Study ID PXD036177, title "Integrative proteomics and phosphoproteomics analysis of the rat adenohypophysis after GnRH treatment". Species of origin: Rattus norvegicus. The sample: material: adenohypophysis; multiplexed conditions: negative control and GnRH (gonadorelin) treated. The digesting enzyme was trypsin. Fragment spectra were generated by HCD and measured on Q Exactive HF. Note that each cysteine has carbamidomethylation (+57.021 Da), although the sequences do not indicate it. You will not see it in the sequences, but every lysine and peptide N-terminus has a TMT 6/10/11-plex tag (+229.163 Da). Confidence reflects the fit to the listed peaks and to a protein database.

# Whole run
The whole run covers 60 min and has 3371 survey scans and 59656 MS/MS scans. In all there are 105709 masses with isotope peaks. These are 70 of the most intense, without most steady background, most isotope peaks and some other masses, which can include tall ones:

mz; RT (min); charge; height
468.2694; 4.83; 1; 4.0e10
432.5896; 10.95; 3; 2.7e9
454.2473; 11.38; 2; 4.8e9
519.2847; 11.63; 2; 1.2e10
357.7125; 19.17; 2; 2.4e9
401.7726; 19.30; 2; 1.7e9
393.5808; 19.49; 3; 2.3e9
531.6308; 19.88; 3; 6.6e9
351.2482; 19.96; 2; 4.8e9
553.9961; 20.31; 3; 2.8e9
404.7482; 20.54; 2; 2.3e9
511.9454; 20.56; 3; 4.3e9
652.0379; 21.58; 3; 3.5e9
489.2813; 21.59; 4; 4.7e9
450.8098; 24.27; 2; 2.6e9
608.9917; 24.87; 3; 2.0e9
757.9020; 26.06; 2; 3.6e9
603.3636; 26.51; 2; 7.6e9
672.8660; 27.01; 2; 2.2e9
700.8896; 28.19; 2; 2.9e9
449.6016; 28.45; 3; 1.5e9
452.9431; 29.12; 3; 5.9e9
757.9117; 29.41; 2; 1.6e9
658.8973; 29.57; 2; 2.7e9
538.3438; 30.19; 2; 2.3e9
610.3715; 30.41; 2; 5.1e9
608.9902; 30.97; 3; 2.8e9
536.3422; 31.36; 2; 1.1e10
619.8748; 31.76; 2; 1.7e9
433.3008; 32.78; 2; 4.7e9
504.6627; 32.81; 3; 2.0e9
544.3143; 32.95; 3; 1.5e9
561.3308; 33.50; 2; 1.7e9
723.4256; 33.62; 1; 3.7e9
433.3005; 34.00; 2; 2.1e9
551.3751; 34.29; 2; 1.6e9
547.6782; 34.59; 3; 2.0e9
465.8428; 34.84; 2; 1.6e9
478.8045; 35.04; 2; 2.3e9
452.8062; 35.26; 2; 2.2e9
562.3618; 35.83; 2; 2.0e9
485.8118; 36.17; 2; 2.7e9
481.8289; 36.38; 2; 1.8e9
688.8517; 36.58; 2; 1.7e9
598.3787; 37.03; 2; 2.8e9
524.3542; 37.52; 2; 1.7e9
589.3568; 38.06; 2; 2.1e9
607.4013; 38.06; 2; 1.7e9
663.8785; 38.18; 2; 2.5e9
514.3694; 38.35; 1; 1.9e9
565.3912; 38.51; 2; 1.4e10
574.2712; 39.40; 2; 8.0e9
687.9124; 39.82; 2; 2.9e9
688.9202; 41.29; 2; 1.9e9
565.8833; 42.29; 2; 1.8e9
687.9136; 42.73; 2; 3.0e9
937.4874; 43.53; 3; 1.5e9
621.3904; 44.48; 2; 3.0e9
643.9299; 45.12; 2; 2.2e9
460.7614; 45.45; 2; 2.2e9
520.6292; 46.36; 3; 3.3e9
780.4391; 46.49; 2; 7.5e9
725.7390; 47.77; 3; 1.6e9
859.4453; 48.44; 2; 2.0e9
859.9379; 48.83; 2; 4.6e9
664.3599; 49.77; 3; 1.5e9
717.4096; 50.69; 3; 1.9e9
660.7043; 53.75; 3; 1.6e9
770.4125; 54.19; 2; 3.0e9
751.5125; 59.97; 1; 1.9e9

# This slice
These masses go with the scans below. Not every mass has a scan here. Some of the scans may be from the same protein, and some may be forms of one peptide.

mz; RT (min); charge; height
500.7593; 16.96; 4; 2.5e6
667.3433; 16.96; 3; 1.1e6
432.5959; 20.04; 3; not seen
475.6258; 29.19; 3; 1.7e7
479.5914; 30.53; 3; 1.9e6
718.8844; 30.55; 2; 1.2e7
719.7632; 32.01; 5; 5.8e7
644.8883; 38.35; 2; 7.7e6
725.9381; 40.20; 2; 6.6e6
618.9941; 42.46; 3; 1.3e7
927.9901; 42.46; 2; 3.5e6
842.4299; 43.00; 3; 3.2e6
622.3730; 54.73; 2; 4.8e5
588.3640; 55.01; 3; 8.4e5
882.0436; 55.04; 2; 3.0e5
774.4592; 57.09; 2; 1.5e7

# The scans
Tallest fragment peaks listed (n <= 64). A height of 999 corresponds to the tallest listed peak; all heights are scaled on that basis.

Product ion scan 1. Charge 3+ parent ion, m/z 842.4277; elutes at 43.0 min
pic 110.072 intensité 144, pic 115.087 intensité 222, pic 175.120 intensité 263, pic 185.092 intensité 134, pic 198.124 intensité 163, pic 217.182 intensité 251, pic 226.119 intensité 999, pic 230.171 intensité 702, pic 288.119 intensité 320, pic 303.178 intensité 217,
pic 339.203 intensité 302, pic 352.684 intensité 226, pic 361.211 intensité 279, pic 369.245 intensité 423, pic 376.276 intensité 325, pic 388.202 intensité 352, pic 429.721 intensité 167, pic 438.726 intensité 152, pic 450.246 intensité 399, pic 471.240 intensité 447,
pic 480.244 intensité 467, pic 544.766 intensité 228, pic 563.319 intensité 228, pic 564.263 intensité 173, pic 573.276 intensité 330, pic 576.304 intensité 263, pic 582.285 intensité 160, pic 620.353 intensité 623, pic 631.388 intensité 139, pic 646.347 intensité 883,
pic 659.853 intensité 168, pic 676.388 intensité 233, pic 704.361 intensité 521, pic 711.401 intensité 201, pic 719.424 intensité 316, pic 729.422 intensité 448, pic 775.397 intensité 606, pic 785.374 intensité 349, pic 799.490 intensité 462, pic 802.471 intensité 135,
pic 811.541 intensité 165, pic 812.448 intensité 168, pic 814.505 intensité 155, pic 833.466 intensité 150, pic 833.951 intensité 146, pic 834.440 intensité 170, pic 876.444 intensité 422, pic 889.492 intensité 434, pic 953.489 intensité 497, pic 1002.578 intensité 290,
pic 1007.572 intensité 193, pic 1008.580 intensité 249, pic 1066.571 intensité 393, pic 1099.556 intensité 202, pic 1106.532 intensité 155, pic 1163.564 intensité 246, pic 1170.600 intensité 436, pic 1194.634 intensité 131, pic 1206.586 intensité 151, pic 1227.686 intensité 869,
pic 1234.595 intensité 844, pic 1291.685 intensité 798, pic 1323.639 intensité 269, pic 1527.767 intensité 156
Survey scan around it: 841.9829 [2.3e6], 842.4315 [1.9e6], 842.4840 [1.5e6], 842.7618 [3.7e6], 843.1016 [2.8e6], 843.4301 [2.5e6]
ID: M[Oxidation]QAQATTEGAPQLSM[Oxidation]VGLFQR
Probability correct: 99%
Protein: Mitochondrial adenyl nucleotide antiporter SLC25A24 (Slc25a24, B1WC67)
Ion assignments:
175.120 y1
226.119 int(GAP)
230.171 cleaved tag
288.119 int(TEG)
303.178 y2
339.203 int(PQL)
450.246 y3
576.304 b3
620.353 y5
646.347 y11++
704.361 b4
711.401 b5-CH4SO
719.424 y6
775.397 b5
812.448 b6-CH4SO
876.444 b6
889.492 y8-CH4SO
953.489 y8
1002.578 y9-CH4SO
1066.571 y9
1099.556 b9-CH4SO
1106.532 b8
1163.564 b9
1170.600 b10-CH4SO
1194.634 y10
1227.686 y11-CH4SO
1234.595 b10
1291.685 y11

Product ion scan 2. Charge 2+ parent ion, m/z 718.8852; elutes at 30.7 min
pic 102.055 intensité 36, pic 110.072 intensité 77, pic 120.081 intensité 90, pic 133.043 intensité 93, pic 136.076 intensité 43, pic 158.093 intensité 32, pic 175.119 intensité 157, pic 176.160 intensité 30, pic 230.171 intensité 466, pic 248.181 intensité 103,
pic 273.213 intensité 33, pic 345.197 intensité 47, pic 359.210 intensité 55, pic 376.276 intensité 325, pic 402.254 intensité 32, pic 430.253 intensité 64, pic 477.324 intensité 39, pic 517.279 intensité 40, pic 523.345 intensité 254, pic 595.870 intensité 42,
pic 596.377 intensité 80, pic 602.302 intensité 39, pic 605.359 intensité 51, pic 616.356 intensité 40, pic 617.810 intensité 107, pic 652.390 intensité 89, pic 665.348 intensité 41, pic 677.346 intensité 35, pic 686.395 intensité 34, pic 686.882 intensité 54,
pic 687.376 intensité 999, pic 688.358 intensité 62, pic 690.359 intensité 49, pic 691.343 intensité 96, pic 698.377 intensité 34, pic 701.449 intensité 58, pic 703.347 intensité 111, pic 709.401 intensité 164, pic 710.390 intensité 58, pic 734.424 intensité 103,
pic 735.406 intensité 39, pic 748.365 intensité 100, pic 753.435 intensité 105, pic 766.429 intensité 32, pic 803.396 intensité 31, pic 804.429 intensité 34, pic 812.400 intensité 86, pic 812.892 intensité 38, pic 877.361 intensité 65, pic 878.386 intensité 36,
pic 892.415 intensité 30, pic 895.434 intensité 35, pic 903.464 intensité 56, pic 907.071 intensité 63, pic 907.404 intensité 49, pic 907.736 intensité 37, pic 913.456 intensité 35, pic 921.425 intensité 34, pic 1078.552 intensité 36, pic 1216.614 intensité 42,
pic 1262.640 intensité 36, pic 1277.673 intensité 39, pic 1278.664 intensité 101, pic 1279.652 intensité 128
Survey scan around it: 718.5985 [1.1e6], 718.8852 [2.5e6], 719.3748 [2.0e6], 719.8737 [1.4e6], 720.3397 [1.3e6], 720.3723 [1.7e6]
ID: EASADLSPYVR
Probability correct: 90%
Protein: AP-3 complex subunit beta (Ap3b1, A0ABK0LIE5)
Ion assignments:
102.055 imm. E
136.076 imm. Y
158.093 y1-NH3
175.119 y1
230.171 cleaved tag
359.210 b1
402.254 a2
430.253 b2
517.279 b3
703.347 b5
734.424 y6
903.464 b7
1078.552 y10
1262.640 b10

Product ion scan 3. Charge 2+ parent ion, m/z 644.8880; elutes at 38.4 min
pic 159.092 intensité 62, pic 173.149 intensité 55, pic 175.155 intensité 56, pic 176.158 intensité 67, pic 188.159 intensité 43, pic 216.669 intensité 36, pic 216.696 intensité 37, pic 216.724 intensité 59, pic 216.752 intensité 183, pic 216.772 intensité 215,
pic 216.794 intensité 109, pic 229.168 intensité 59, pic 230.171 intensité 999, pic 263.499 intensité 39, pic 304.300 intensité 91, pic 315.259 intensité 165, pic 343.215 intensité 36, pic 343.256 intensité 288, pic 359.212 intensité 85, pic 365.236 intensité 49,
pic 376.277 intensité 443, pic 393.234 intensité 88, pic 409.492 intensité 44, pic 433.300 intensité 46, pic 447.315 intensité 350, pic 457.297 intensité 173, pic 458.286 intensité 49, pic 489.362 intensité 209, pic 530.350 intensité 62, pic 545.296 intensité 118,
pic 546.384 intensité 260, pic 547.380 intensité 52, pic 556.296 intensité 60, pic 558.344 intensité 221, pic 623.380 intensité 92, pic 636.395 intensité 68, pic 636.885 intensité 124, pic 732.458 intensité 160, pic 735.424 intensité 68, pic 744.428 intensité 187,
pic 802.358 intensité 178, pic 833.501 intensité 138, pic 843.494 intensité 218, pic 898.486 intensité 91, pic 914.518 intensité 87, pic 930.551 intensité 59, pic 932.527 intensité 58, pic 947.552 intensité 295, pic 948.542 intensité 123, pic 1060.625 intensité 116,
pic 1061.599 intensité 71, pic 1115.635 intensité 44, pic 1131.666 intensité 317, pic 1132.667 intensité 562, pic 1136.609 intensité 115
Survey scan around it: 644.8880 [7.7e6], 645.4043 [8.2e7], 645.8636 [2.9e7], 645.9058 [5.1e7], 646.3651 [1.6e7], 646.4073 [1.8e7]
ID: EWTPLGK
Probability correct: 90%
Protein: AP-3 complex subunit beta (Ap3b1, A0ABK0LIE5)
Ion assignments:
159.092 imm. W
230.171 cleaved tag
359.212 b1
376.277 y1
433.300 y2
545.296 b2
546.384 y3
930.551 y6
Likely interfering peptide: INTWVAK [z=2] - y2 447.315, b2 457.297, b3 558.344, y4 732.458, b4 744.428, b5 843.494, y6 947.552

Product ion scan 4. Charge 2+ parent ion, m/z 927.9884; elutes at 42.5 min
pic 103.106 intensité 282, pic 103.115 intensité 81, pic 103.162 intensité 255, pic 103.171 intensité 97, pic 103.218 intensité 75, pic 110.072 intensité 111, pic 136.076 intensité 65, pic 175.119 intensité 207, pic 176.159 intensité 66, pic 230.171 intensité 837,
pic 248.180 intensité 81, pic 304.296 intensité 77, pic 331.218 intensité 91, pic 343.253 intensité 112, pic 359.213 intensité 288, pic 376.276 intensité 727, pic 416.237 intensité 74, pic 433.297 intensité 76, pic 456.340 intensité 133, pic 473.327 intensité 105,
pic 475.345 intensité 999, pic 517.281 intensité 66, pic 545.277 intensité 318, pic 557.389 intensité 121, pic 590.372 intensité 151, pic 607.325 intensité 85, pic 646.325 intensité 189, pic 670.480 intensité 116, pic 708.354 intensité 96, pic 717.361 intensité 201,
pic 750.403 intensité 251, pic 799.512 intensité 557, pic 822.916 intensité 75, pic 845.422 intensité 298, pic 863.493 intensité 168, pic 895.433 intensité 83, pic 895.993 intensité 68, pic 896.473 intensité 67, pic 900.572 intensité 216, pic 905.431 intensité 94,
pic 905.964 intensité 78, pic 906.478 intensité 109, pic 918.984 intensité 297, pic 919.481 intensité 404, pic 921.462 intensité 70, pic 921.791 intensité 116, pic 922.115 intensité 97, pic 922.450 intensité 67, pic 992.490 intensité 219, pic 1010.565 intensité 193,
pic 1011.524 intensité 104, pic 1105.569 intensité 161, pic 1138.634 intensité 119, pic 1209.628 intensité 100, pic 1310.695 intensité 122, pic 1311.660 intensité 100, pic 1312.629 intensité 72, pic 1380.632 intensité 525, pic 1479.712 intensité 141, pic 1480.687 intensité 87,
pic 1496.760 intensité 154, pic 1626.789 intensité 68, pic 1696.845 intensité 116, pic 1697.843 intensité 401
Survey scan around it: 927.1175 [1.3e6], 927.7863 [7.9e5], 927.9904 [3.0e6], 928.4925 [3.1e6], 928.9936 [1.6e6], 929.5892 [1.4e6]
ID: EGETAQFLCDVK
Probability correct: 99%
Protein: AH receptor-interacting protein (Aip, Q5FWY5)
Ion assignments:
230.171 cleaved tag
331.218 a1
359.213 b1
376.276 y1
416.237 b2
475.345 y2
517.281 a3
545.277 b3
590.372 y3
646.325 b4
717.361 b5
750.403 y4
845.422 b6
863.493 y5
918.984 precursor-H2O++
919.481 precursor-NH3++
992.490 b7
1010.565 y6
1105.569 b8
1310.695 y9
1380.632 b10
1479.712 b11
1496.760 y11

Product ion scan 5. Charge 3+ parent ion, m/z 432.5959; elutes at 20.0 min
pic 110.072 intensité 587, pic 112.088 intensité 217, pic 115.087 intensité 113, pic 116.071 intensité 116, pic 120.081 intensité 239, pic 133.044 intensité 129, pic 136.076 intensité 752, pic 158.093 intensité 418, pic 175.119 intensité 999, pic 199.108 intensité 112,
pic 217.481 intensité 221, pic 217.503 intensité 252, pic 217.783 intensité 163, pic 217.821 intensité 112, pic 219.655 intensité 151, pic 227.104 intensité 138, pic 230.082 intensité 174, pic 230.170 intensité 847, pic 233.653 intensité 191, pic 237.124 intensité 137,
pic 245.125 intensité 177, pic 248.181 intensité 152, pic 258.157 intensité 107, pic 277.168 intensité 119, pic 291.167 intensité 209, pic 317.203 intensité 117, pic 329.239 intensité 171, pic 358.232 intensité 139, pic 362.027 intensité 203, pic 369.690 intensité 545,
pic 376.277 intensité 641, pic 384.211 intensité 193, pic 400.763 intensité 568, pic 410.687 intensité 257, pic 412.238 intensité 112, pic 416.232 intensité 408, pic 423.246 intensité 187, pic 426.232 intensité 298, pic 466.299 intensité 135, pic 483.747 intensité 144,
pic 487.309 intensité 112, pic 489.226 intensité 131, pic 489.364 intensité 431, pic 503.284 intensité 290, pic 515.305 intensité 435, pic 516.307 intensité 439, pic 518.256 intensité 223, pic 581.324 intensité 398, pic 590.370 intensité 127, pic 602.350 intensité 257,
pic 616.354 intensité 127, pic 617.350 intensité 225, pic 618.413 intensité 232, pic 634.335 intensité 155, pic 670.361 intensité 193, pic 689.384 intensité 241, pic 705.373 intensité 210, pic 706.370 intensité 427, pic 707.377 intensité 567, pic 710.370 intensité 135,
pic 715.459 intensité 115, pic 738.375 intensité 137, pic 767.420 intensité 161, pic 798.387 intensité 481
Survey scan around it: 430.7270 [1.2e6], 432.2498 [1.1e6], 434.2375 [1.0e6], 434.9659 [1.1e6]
ID: VHDPEIK
Probability correct: 99%
Protein: non-specific serine/threonine protein kinase (Wnk2, A0A0G2KAS8)
Ion assignments:
110.072 imm. H
230.170 cleaved tag
233.653 b2++
291.167 b3++
329.239 b1
358.232 y4++
376.277 y1
466.299 b2
489.364 y2
581.324 b3
715.459 y4

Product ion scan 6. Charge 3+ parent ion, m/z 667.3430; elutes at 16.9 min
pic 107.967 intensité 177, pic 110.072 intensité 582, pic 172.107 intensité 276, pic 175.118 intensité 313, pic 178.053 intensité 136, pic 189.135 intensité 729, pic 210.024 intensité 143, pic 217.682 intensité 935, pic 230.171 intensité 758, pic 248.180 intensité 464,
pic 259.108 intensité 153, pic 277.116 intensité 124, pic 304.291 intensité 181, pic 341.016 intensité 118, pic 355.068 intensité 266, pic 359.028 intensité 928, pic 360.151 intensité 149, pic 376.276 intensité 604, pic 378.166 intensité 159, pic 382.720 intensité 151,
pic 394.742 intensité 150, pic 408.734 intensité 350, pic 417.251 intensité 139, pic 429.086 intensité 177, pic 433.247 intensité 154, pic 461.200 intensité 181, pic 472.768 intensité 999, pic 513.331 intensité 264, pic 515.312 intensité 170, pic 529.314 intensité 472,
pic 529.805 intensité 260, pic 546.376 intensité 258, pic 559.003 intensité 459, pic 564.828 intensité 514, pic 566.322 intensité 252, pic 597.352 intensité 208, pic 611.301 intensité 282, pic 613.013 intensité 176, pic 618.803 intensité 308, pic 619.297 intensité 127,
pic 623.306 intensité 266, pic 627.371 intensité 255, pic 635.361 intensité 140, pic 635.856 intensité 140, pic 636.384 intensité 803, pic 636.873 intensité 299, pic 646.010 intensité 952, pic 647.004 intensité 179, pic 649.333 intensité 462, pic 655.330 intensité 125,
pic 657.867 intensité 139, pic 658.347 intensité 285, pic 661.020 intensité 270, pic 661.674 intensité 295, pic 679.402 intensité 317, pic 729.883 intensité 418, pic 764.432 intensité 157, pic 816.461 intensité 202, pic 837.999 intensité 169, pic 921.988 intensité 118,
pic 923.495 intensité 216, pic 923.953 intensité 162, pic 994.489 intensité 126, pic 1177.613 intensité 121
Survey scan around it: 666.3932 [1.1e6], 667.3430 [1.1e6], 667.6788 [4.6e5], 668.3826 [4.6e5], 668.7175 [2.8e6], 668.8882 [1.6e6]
ID: M[Oxidation]VECQLETHNHK
Probability correct: 90%
Protein: non-specific serine/threonine protein kinase (Wnk2, A0A0G2KAS8)
Ion assignments:
110.072 imm. H
230.171 cleaved tag
376.276 y1
382.720 y4++
433.247 y5++
513.331 y2
627.371 y3
661.674 precursor-NH3+++
764.432 y4

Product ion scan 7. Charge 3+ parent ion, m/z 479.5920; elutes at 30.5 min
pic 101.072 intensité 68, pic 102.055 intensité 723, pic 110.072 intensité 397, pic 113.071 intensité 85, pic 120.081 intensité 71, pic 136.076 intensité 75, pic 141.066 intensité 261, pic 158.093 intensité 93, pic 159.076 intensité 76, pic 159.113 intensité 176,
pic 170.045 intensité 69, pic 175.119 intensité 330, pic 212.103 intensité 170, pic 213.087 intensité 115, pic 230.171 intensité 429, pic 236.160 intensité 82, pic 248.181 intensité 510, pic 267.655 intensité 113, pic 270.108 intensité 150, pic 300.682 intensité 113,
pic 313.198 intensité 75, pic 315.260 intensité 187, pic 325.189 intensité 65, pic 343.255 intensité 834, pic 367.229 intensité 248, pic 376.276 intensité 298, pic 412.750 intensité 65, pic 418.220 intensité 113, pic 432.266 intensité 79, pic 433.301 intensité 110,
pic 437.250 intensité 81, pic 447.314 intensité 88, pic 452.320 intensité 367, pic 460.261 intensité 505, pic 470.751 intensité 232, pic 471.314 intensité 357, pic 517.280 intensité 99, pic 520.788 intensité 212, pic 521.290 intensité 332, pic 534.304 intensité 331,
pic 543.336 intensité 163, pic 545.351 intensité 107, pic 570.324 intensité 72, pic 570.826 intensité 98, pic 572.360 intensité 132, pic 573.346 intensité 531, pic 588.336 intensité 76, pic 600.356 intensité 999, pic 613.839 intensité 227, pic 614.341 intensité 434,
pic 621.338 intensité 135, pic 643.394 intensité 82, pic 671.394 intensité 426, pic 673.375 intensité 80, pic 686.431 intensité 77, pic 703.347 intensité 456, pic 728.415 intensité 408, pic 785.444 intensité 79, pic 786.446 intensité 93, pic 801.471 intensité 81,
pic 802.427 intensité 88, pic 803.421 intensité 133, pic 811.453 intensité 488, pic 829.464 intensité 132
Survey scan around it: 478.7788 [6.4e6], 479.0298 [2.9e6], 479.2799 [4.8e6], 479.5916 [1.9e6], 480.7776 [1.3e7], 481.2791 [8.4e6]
The same neutral mass as scan 2, in a different charge state and at about the same time. Shared peaks include scan 2's b3, b5 and y1.
ID: EASADLSPYVR
Probability correct: 90%
Protein: AP-3 complex subunit beta (Ap3b1, A0ABK0LIE5)
Ion assignments:
102.055 imm. E
136.076 imm. Y
158.093 y1-NH3
175.119 y1
230.171 cleaved tag
267.655 y4++
437.250 y3
517.280 b3
534.304 y4
621.338 y5
703.347 b5

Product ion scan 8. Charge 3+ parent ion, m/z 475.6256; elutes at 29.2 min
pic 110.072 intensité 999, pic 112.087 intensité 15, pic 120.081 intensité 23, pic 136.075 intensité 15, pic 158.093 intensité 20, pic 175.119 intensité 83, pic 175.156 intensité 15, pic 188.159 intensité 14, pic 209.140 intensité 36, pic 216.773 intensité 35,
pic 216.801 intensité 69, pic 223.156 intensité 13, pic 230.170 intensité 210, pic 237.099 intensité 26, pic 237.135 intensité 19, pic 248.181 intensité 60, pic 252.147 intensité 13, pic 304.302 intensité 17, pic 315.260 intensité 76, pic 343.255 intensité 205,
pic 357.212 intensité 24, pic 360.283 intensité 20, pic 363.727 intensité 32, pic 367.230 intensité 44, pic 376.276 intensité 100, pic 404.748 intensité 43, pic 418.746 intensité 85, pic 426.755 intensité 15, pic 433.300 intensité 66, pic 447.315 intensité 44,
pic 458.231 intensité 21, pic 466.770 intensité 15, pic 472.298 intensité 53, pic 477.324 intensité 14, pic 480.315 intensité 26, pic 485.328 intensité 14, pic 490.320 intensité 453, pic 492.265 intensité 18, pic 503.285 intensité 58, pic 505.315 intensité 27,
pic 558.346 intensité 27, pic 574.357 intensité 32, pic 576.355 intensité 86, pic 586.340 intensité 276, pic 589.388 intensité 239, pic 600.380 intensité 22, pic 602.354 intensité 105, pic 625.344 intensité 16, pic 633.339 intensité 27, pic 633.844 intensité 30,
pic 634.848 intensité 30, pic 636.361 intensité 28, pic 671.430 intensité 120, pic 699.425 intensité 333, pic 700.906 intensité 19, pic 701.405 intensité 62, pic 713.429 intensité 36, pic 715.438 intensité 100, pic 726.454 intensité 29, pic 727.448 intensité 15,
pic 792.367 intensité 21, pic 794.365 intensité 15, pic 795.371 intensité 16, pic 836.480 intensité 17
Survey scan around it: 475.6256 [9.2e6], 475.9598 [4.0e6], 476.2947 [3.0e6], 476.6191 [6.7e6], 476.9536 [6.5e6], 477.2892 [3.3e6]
ID: IENIHVGGK
Probability correct: 99%
Protein: AP-3 complex subunit beta (Ap3b1, A0ABK0LIE5)
Ion assignments:
110.072 imm. H
209.140 int(HV-CO)
230.170 cleaved tag
237.135 int(HV)
315.260 a1
343.255 b1
363.727 y5++
376.276 y1
418.746 b5++
433.300 y2
472.298 b2
490.320 y3
558.346 a3
586.340 b3
589.388 y4
671.430 a4
699.425 b4
726.454 y5
836.480 b5

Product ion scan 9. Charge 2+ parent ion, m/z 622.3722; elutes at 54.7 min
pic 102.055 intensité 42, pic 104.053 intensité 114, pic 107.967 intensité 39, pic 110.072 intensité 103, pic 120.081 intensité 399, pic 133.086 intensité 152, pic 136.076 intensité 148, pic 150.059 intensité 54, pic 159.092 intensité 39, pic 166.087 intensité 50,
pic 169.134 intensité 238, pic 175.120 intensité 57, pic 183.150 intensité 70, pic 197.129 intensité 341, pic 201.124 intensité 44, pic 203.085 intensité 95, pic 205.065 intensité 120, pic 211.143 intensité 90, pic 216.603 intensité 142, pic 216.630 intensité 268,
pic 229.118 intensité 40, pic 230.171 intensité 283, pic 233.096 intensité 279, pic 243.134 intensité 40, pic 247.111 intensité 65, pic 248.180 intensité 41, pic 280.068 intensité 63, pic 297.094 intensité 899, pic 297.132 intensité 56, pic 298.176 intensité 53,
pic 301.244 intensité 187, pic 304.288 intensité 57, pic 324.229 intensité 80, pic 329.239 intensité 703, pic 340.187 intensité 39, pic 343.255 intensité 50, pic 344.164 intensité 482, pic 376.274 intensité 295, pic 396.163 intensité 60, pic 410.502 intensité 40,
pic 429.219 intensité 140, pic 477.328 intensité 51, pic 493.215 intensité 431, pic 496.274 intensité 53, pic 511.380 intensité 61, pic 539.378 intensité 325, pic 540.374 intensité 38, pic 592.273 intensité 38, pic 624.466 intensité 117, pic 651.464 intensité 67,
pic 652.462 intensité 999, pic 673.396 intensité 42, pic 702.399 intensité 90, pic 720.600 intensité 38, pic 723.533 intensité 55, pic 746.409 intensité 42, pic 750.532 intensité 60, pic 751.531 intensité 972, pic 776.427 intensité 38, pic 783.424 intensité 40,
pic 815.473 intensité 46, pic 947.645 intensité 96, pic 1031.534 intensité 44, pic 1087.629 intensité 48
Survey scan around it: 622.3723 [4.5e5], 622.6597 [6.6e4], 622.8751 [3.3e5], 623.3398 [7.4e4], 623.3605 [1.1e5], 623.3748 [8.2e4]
ID: VPIIVPVM[Oxidation]M
Probability correct: 98%
Protein: AP-3 complex subunit beta (Ap3b1, A0ABK0LIE5)
Ion assignments:
104.053 imm. M
150.059 y1
169.134 int(VP-CO)
183.150 int(PI-CO)
197.129 int(VP)
211.143 int(PI)
230.171 cleaved tag
233.096 y2-CH4SO
247.111 int(VM[Oxidation])
297.094 y2
301.244 a1
324.229 int(PII)
329.239 b1
344.164 int(PVM[Oxidation])
396.163 y3
429.219 y4-CH4SO
493.215 y4
511.380 a3
539.378 b3
624.466 a4
652.462 b4
723.533 a5
751.531 b5
947.645 b7

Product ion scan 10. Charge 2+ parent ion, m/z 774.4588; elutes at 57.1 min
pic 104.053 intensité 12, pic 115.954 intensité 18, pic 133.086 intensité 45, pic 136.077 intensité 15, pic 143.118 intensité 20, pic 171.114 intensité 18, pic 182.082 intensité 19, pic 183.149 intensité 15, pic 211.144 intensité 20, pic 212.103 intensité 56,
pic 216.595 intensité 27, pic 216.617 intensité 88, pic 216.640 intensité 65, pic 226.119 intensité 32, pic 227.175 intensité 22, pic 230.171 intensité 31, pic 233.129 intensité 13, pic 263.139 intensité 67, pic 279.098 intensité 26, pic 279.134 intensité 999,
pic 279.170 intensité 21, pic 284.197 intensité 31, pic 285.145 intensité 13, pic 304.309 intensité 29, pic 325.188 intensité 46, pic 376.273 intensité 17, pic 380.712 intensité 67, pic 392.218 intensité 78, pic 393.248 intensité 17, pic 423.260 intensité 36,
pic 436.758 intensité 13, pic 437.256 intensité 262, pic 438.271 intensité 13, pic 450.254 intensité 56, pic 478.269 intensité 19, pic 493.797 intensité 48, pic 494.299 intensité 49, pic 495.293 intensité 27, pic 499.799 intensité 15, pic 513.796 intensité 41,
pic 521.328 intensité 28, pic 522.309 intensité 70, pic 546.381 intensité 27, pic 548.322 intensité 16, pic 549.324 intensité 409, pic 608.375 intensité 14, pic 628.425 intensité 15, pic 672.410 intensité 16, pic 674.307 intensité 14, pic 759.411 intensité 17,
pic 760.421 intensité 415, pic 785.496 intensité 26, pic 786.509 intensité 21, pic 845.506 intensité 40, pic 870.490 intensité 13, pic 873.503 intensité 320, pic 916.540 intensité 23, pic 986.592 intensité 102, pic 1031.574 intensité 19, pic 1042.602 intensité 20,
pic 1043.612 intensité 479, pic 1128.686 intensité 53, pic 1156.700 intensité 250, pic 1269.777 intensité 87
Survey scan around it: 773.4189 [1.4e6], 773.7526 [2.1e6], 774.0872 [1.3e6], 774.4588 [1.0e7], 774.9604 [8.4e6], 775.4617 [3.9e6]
ID: GYVPNLLGIIPY
Probability correct: 99%
Protein: Mitochondrial adenyl nucleotide antiporter SLC25A24 (Slc25a24, B1WC67)
Ion assignments:
136.077 imm. Y
143.118 int(LG-CO)
171.114 int(LG)
182.082 y1
183.149 int(IP-CO)
211.144 int(IP)
212.103 int(PN)
227.175 int(LL)
230.171 cleaved tag
263.139 int(YV)
279.134 y2
284.197 int(LLG)
325.188 int(PNL)
392.218 y3
438.271 int(PNLL)
450.254 b2
495.293 int(PNLLG)
521.328 a3
549.324 b3
608.375 int(PNLLGI)
760.421 b5
845.506 a6
873.503 b6
986.592 b7
1043.612 b8
1156.700 b9
1269.777 b10

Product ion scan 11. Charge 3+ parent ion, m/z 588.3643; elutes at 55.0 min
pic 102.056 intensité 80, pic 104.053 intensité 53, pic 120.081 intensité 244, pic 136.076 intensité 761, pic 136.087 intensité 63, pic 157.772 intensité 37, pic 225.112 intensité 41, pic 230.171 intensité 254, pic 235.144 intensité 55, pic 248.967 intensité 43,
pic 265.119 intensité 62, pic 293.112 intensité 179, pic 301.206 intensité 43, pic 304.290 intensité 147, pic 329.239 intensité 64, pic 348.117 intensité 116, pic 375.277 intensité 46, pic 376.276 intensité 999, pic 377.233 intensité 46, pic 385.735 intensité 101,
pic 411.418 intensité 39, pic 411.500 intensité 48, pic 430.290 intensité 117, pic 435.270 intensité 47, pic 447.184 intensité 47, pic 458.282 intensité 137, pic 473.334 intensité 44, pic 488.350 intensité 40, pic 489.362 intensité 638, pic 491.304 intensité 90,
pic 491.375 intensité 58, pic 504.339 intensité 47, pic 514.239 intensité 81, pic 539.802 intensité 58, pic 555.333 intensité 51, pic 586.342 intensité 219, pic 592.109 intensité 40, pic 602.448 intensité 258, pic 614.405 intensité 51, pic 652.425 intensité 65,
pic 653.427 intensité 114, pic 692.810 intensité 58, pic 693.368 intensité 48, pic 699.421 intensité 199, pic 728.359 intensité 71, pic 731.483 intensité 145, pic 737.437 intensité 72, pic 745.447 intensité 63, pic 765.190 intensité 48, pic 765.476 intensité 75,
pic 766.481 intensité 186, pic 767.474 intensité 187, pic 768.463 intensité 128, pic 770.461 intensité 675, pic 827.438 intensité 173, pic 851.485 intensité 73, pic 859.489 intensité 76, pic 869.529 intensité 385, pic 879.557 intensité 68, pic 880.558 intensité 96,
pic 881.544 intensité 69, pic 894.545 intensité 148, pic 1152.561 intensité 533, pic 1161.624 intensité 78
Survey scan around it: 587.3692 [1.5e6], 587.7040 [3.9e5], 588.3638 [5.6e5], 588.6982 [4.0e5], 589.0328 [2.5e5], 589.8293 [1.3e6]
ID: AGIDLAVYELLK
Probability correct: 99%
Protein: Mitochondrial adenyl nucleotide antiporter SLC25A24 (Slc25a24, B1WC67)
Ion assignments:
102.056 imm. E
136.076 imm. Y
230.171 cleaved tag
265.119 int(YE-CO)
293.112 int(YE)
301.206 b1
376.276 y1
489.362 y2
586.342 b4
602.448 y3
699.421 b5
731.483 y4
770.461 b6
869.529 b7
894.545 y5
1161.624 b9

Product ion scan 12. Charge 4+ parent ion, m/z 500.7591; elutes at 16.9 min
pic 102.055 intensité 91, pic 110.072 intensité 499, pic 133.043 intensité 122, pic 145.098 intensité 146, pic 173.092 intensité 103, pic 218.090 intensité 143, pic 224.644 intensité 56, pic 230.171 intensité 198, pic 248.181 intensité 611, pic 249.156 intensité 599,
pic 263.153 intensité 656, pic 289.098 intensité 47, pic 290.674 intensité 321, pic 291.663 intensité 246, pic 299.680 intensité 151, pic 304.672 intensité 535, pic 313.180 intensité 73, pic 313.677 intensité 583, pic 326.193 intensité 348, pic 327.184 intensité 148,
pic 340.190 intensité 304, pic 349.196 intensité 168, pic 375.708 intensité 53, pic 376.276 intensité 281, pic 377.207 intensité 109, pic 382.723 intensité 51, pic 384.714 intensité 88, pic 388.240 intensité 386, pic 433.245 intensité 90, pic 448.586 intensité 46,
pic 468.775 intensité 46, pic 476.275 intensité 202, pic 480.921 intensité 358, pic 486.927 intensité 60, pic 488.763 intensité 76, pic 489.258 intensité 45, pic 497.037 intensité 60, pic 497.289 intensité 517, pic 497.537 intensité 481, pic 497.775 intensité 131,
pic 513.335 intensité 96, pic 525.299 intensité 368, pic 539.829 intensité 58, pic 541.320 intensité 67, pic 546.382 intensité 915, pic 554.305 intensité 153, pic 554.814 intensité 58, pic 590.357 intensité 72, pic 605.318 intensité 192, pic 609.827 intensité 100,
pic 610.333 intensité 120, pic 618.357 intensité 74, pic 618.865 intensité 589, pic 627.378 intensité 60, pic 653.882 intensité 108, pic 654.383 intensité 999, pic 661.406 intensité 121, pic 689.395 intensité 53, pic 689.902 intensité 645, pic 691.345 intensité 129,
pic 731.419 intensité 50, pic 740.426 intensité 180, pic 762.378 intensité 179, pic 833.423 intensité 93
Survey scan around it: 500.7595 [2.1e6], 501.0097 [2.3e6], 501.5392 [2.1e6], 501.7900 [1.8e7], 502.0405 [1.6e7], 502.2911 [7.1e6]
Same neutral mass as scan 6, at another charge and at about the same time. Recurring here: that scan's y1, y2, y3, y4++ and y5++.
ID: M[Oxidation]VECQLETHNHK
Probability correct: 90%
Protein: non-specific serine/threonine protein kinase (Wnk2, A0A0G2KAS8)
Ion assignments:
102.055 imm. E
110.072 imm. H
133.043 imm. C(cam)
230.171 cleaved tag
376.276 y1
377.207 b1
382.723 y4++
433.245 y5++
476.275 b2
488.763 y6-H2O++
489.258 y6-NH3++
513.335 y2
541.320 b3-CH4SO
554.305 y7++
605.318 b3
609.827 y8-NH3++
610.333 y8-NH3++ iso1
627.378 y3

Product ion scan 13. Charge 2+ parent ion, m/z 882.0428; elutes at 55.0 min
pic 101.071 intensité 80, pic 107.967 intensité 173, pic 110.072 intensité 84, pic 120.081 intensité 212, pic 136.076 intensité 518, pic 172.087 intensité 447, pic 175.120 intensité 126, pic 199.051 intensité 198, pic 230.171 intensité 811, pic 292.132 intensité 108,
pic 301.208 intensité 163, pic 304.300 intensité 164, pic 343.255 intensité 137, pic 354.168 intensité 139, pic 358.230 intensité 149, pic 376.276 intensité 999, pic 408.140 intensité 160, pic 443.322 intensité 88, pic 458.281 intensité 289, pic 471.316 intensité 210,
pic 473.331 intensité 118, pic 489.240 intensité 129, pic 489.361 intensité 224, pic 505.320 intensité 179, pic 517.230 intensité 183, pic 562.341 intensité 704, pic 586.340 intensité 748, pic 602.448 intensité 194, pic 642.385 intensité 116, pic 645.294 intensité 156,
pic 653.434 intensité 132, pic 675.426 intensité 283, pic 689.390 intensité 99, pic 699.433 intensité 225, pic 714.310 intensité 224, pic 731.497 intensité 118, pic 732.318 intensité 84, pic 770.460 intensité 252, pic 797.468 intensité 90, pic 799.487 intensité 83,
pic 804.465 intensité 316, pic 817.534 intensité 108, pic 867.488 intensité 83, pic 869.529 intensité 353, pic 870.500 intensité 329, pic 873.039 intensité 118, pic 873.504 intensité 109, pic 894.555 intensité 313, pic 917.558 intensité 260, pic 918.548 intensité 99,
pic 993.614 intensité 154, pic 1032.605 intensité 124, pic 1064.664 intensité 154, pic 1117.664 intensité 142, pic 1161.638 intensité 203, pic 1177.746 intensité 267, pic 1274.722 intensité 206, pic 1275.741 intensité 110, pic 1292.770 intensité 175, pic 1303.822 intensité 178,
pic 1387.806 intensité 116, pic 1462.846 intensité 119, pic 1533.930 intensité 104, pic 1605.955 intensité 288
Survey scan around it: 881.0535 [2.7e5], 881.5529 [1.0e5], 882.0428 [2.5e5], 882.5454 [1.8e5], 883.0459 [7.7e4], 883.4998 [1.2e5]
Same neutral mass as scan 11, in a different charge state and at about the same time. Shared peaks include scan 11's b6, b7, b9, y1, y2, y3, y4 and y5.
ID: AGIDLAVYELLK
Probability correct: 99%
Protein: Mitochondrial adenyl nucleotide antiporter SLC25A24 (Slc25a24, B1WC67)
Ion assignments:
136.076 imm. Y
230.171 cleaved tag
301.208 b1
358.230 b2
376.276 y1
443.322 a3
471.316 b3
489.361 y2
586.340 b4
602.448 y3
699.433 b5
731.497 y4
770.460 b6
869.529 b7
873.039 precursor-H2O++
894.555 y5
993.614 y6
1032.605 b8
1064.664 y7
1161.638 b9
1177.746 y8
1274.722 b10
1275.741 y9-NH3
1292.770 y9
1387.806 b11

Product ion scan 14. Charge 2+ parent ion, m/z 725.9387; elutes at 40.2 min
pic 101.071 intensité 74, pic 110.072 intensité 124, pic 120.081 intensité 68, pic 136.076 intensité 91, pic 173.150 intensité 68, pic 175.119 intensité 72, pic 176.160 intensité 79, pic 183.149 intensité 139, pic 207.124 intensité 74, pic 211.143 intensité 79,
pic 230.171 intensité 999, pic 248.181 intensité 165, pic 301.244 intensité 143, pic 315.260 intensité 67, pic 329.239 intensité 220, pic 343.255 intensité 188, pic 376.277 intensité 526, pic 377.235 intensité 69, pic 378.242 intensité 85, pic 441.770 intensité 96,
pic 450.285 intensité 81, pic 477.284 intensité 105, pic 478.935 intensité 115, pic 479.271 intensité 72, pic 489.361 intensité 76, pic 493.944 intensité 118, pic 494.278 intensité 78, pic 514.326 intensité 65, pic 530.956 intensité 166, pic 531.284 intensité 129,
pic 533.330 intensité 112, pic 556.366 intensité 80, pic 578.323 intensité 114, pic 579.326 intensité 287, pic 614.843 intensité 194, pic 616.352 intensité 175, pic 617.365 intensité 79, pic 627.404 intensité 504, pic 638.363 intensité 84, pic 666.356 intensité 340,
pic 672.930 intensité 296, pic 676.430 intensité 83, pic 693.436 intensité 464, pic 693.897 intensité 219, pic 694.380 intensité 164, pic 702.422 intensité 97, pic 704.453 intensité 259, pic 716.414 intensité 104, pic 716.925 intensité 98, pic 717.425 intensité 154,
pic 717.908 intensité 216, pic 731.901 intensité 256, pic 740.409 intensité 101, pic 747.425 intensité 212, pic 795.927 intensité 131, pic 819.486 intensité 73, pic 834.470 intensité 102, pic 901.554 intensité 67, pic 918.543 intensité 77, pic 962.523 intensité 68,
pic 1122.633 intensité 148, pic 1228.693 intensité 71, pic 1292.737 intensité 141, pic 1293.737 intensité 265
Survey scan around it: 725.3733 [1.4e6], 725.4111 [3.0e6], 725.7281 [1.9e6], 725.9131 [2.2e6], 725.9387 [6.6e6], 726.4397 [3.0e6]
ID: VGFVDNTIK
Probability correct: 99%
Protein: non-specific serine/threonine protein kinase (Wnk2, A0A0G2KAS8)
Ion assignments:
120.081 imm. F
230.171 cleaved tag
301.244 a1
329.239 b1
376.277 y1
489.361 y2
533.330 b3
704.453 y4
717.425 precursor-NH3++
747.425 b5
819.486 y5
918.543 y6
962.523 b7
1122.633 y8

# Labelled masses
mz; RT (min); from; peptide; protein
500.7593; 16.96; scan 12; M[Oxidation]VECQLETHNHK; Wnk2
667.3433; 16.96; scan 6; M[Oxidation]VECQLETHNHK; Wnk2
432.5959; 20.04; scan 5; VHDPEIK; Wnk2
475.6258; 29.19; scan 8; IENIHVGGK; Ap3b1
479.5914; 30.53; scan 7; EASADLSPYVR; Ap3b1
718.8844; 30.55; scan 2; EASADLSPYVR; Ap3b1
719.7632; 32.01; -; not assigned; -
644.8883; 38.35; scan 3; EWTPLGK; Ap3b1
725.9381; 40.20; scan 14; VGFVDNTIK; Wnk2
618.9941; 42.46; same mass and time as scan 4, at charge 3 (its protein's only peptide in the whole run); EGETAQFLCDVK; Aip (rests on one peptide)
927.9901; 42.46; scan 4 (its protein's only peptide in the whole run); EGETAQFLCDVK; Aip (rests on one peptide)
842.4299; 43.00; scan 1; M[Oxidation]QAQATTEGAPQLSM[Oxidation]VGLFQR; Slc25a24
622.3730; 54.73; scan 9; VPIIVPVM[Oxidation]M; Ap3b1
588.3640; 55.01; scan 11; AGIDLAVYELLK; Slc25a24
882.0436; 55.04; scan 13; AGIDLAVYELLK; Slc25a24
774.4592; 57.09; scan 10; GYVPNLLGIIPY; Slc25a24

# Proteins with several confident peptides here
- Scans 1, 10, 11 and 13: 3 peptides of Mitochondrial adenyl nucleotide antiporter SLC25A24 (Slc25a24, B1WC67). These scans cover residues 344-367 and 411-431 of its 475 residues.
- Scans 2, 3, 7, 8 and 9: 4 peptides of AP-3 complex subunit beta (Ap3b1, A0ABK0LIE5). These scans cover residues 144-152, 157-167, 657-663 and 916-924 of its 1099 residues.
- Scans 5, 6, 12 and 14: 3 peptides of non-specific serine/threonine protein kinase (Wnk2, A0A0G2KAS8). These scans cover residues 421-427, 1153-1164 and 1502-1510 of its 2153 residues.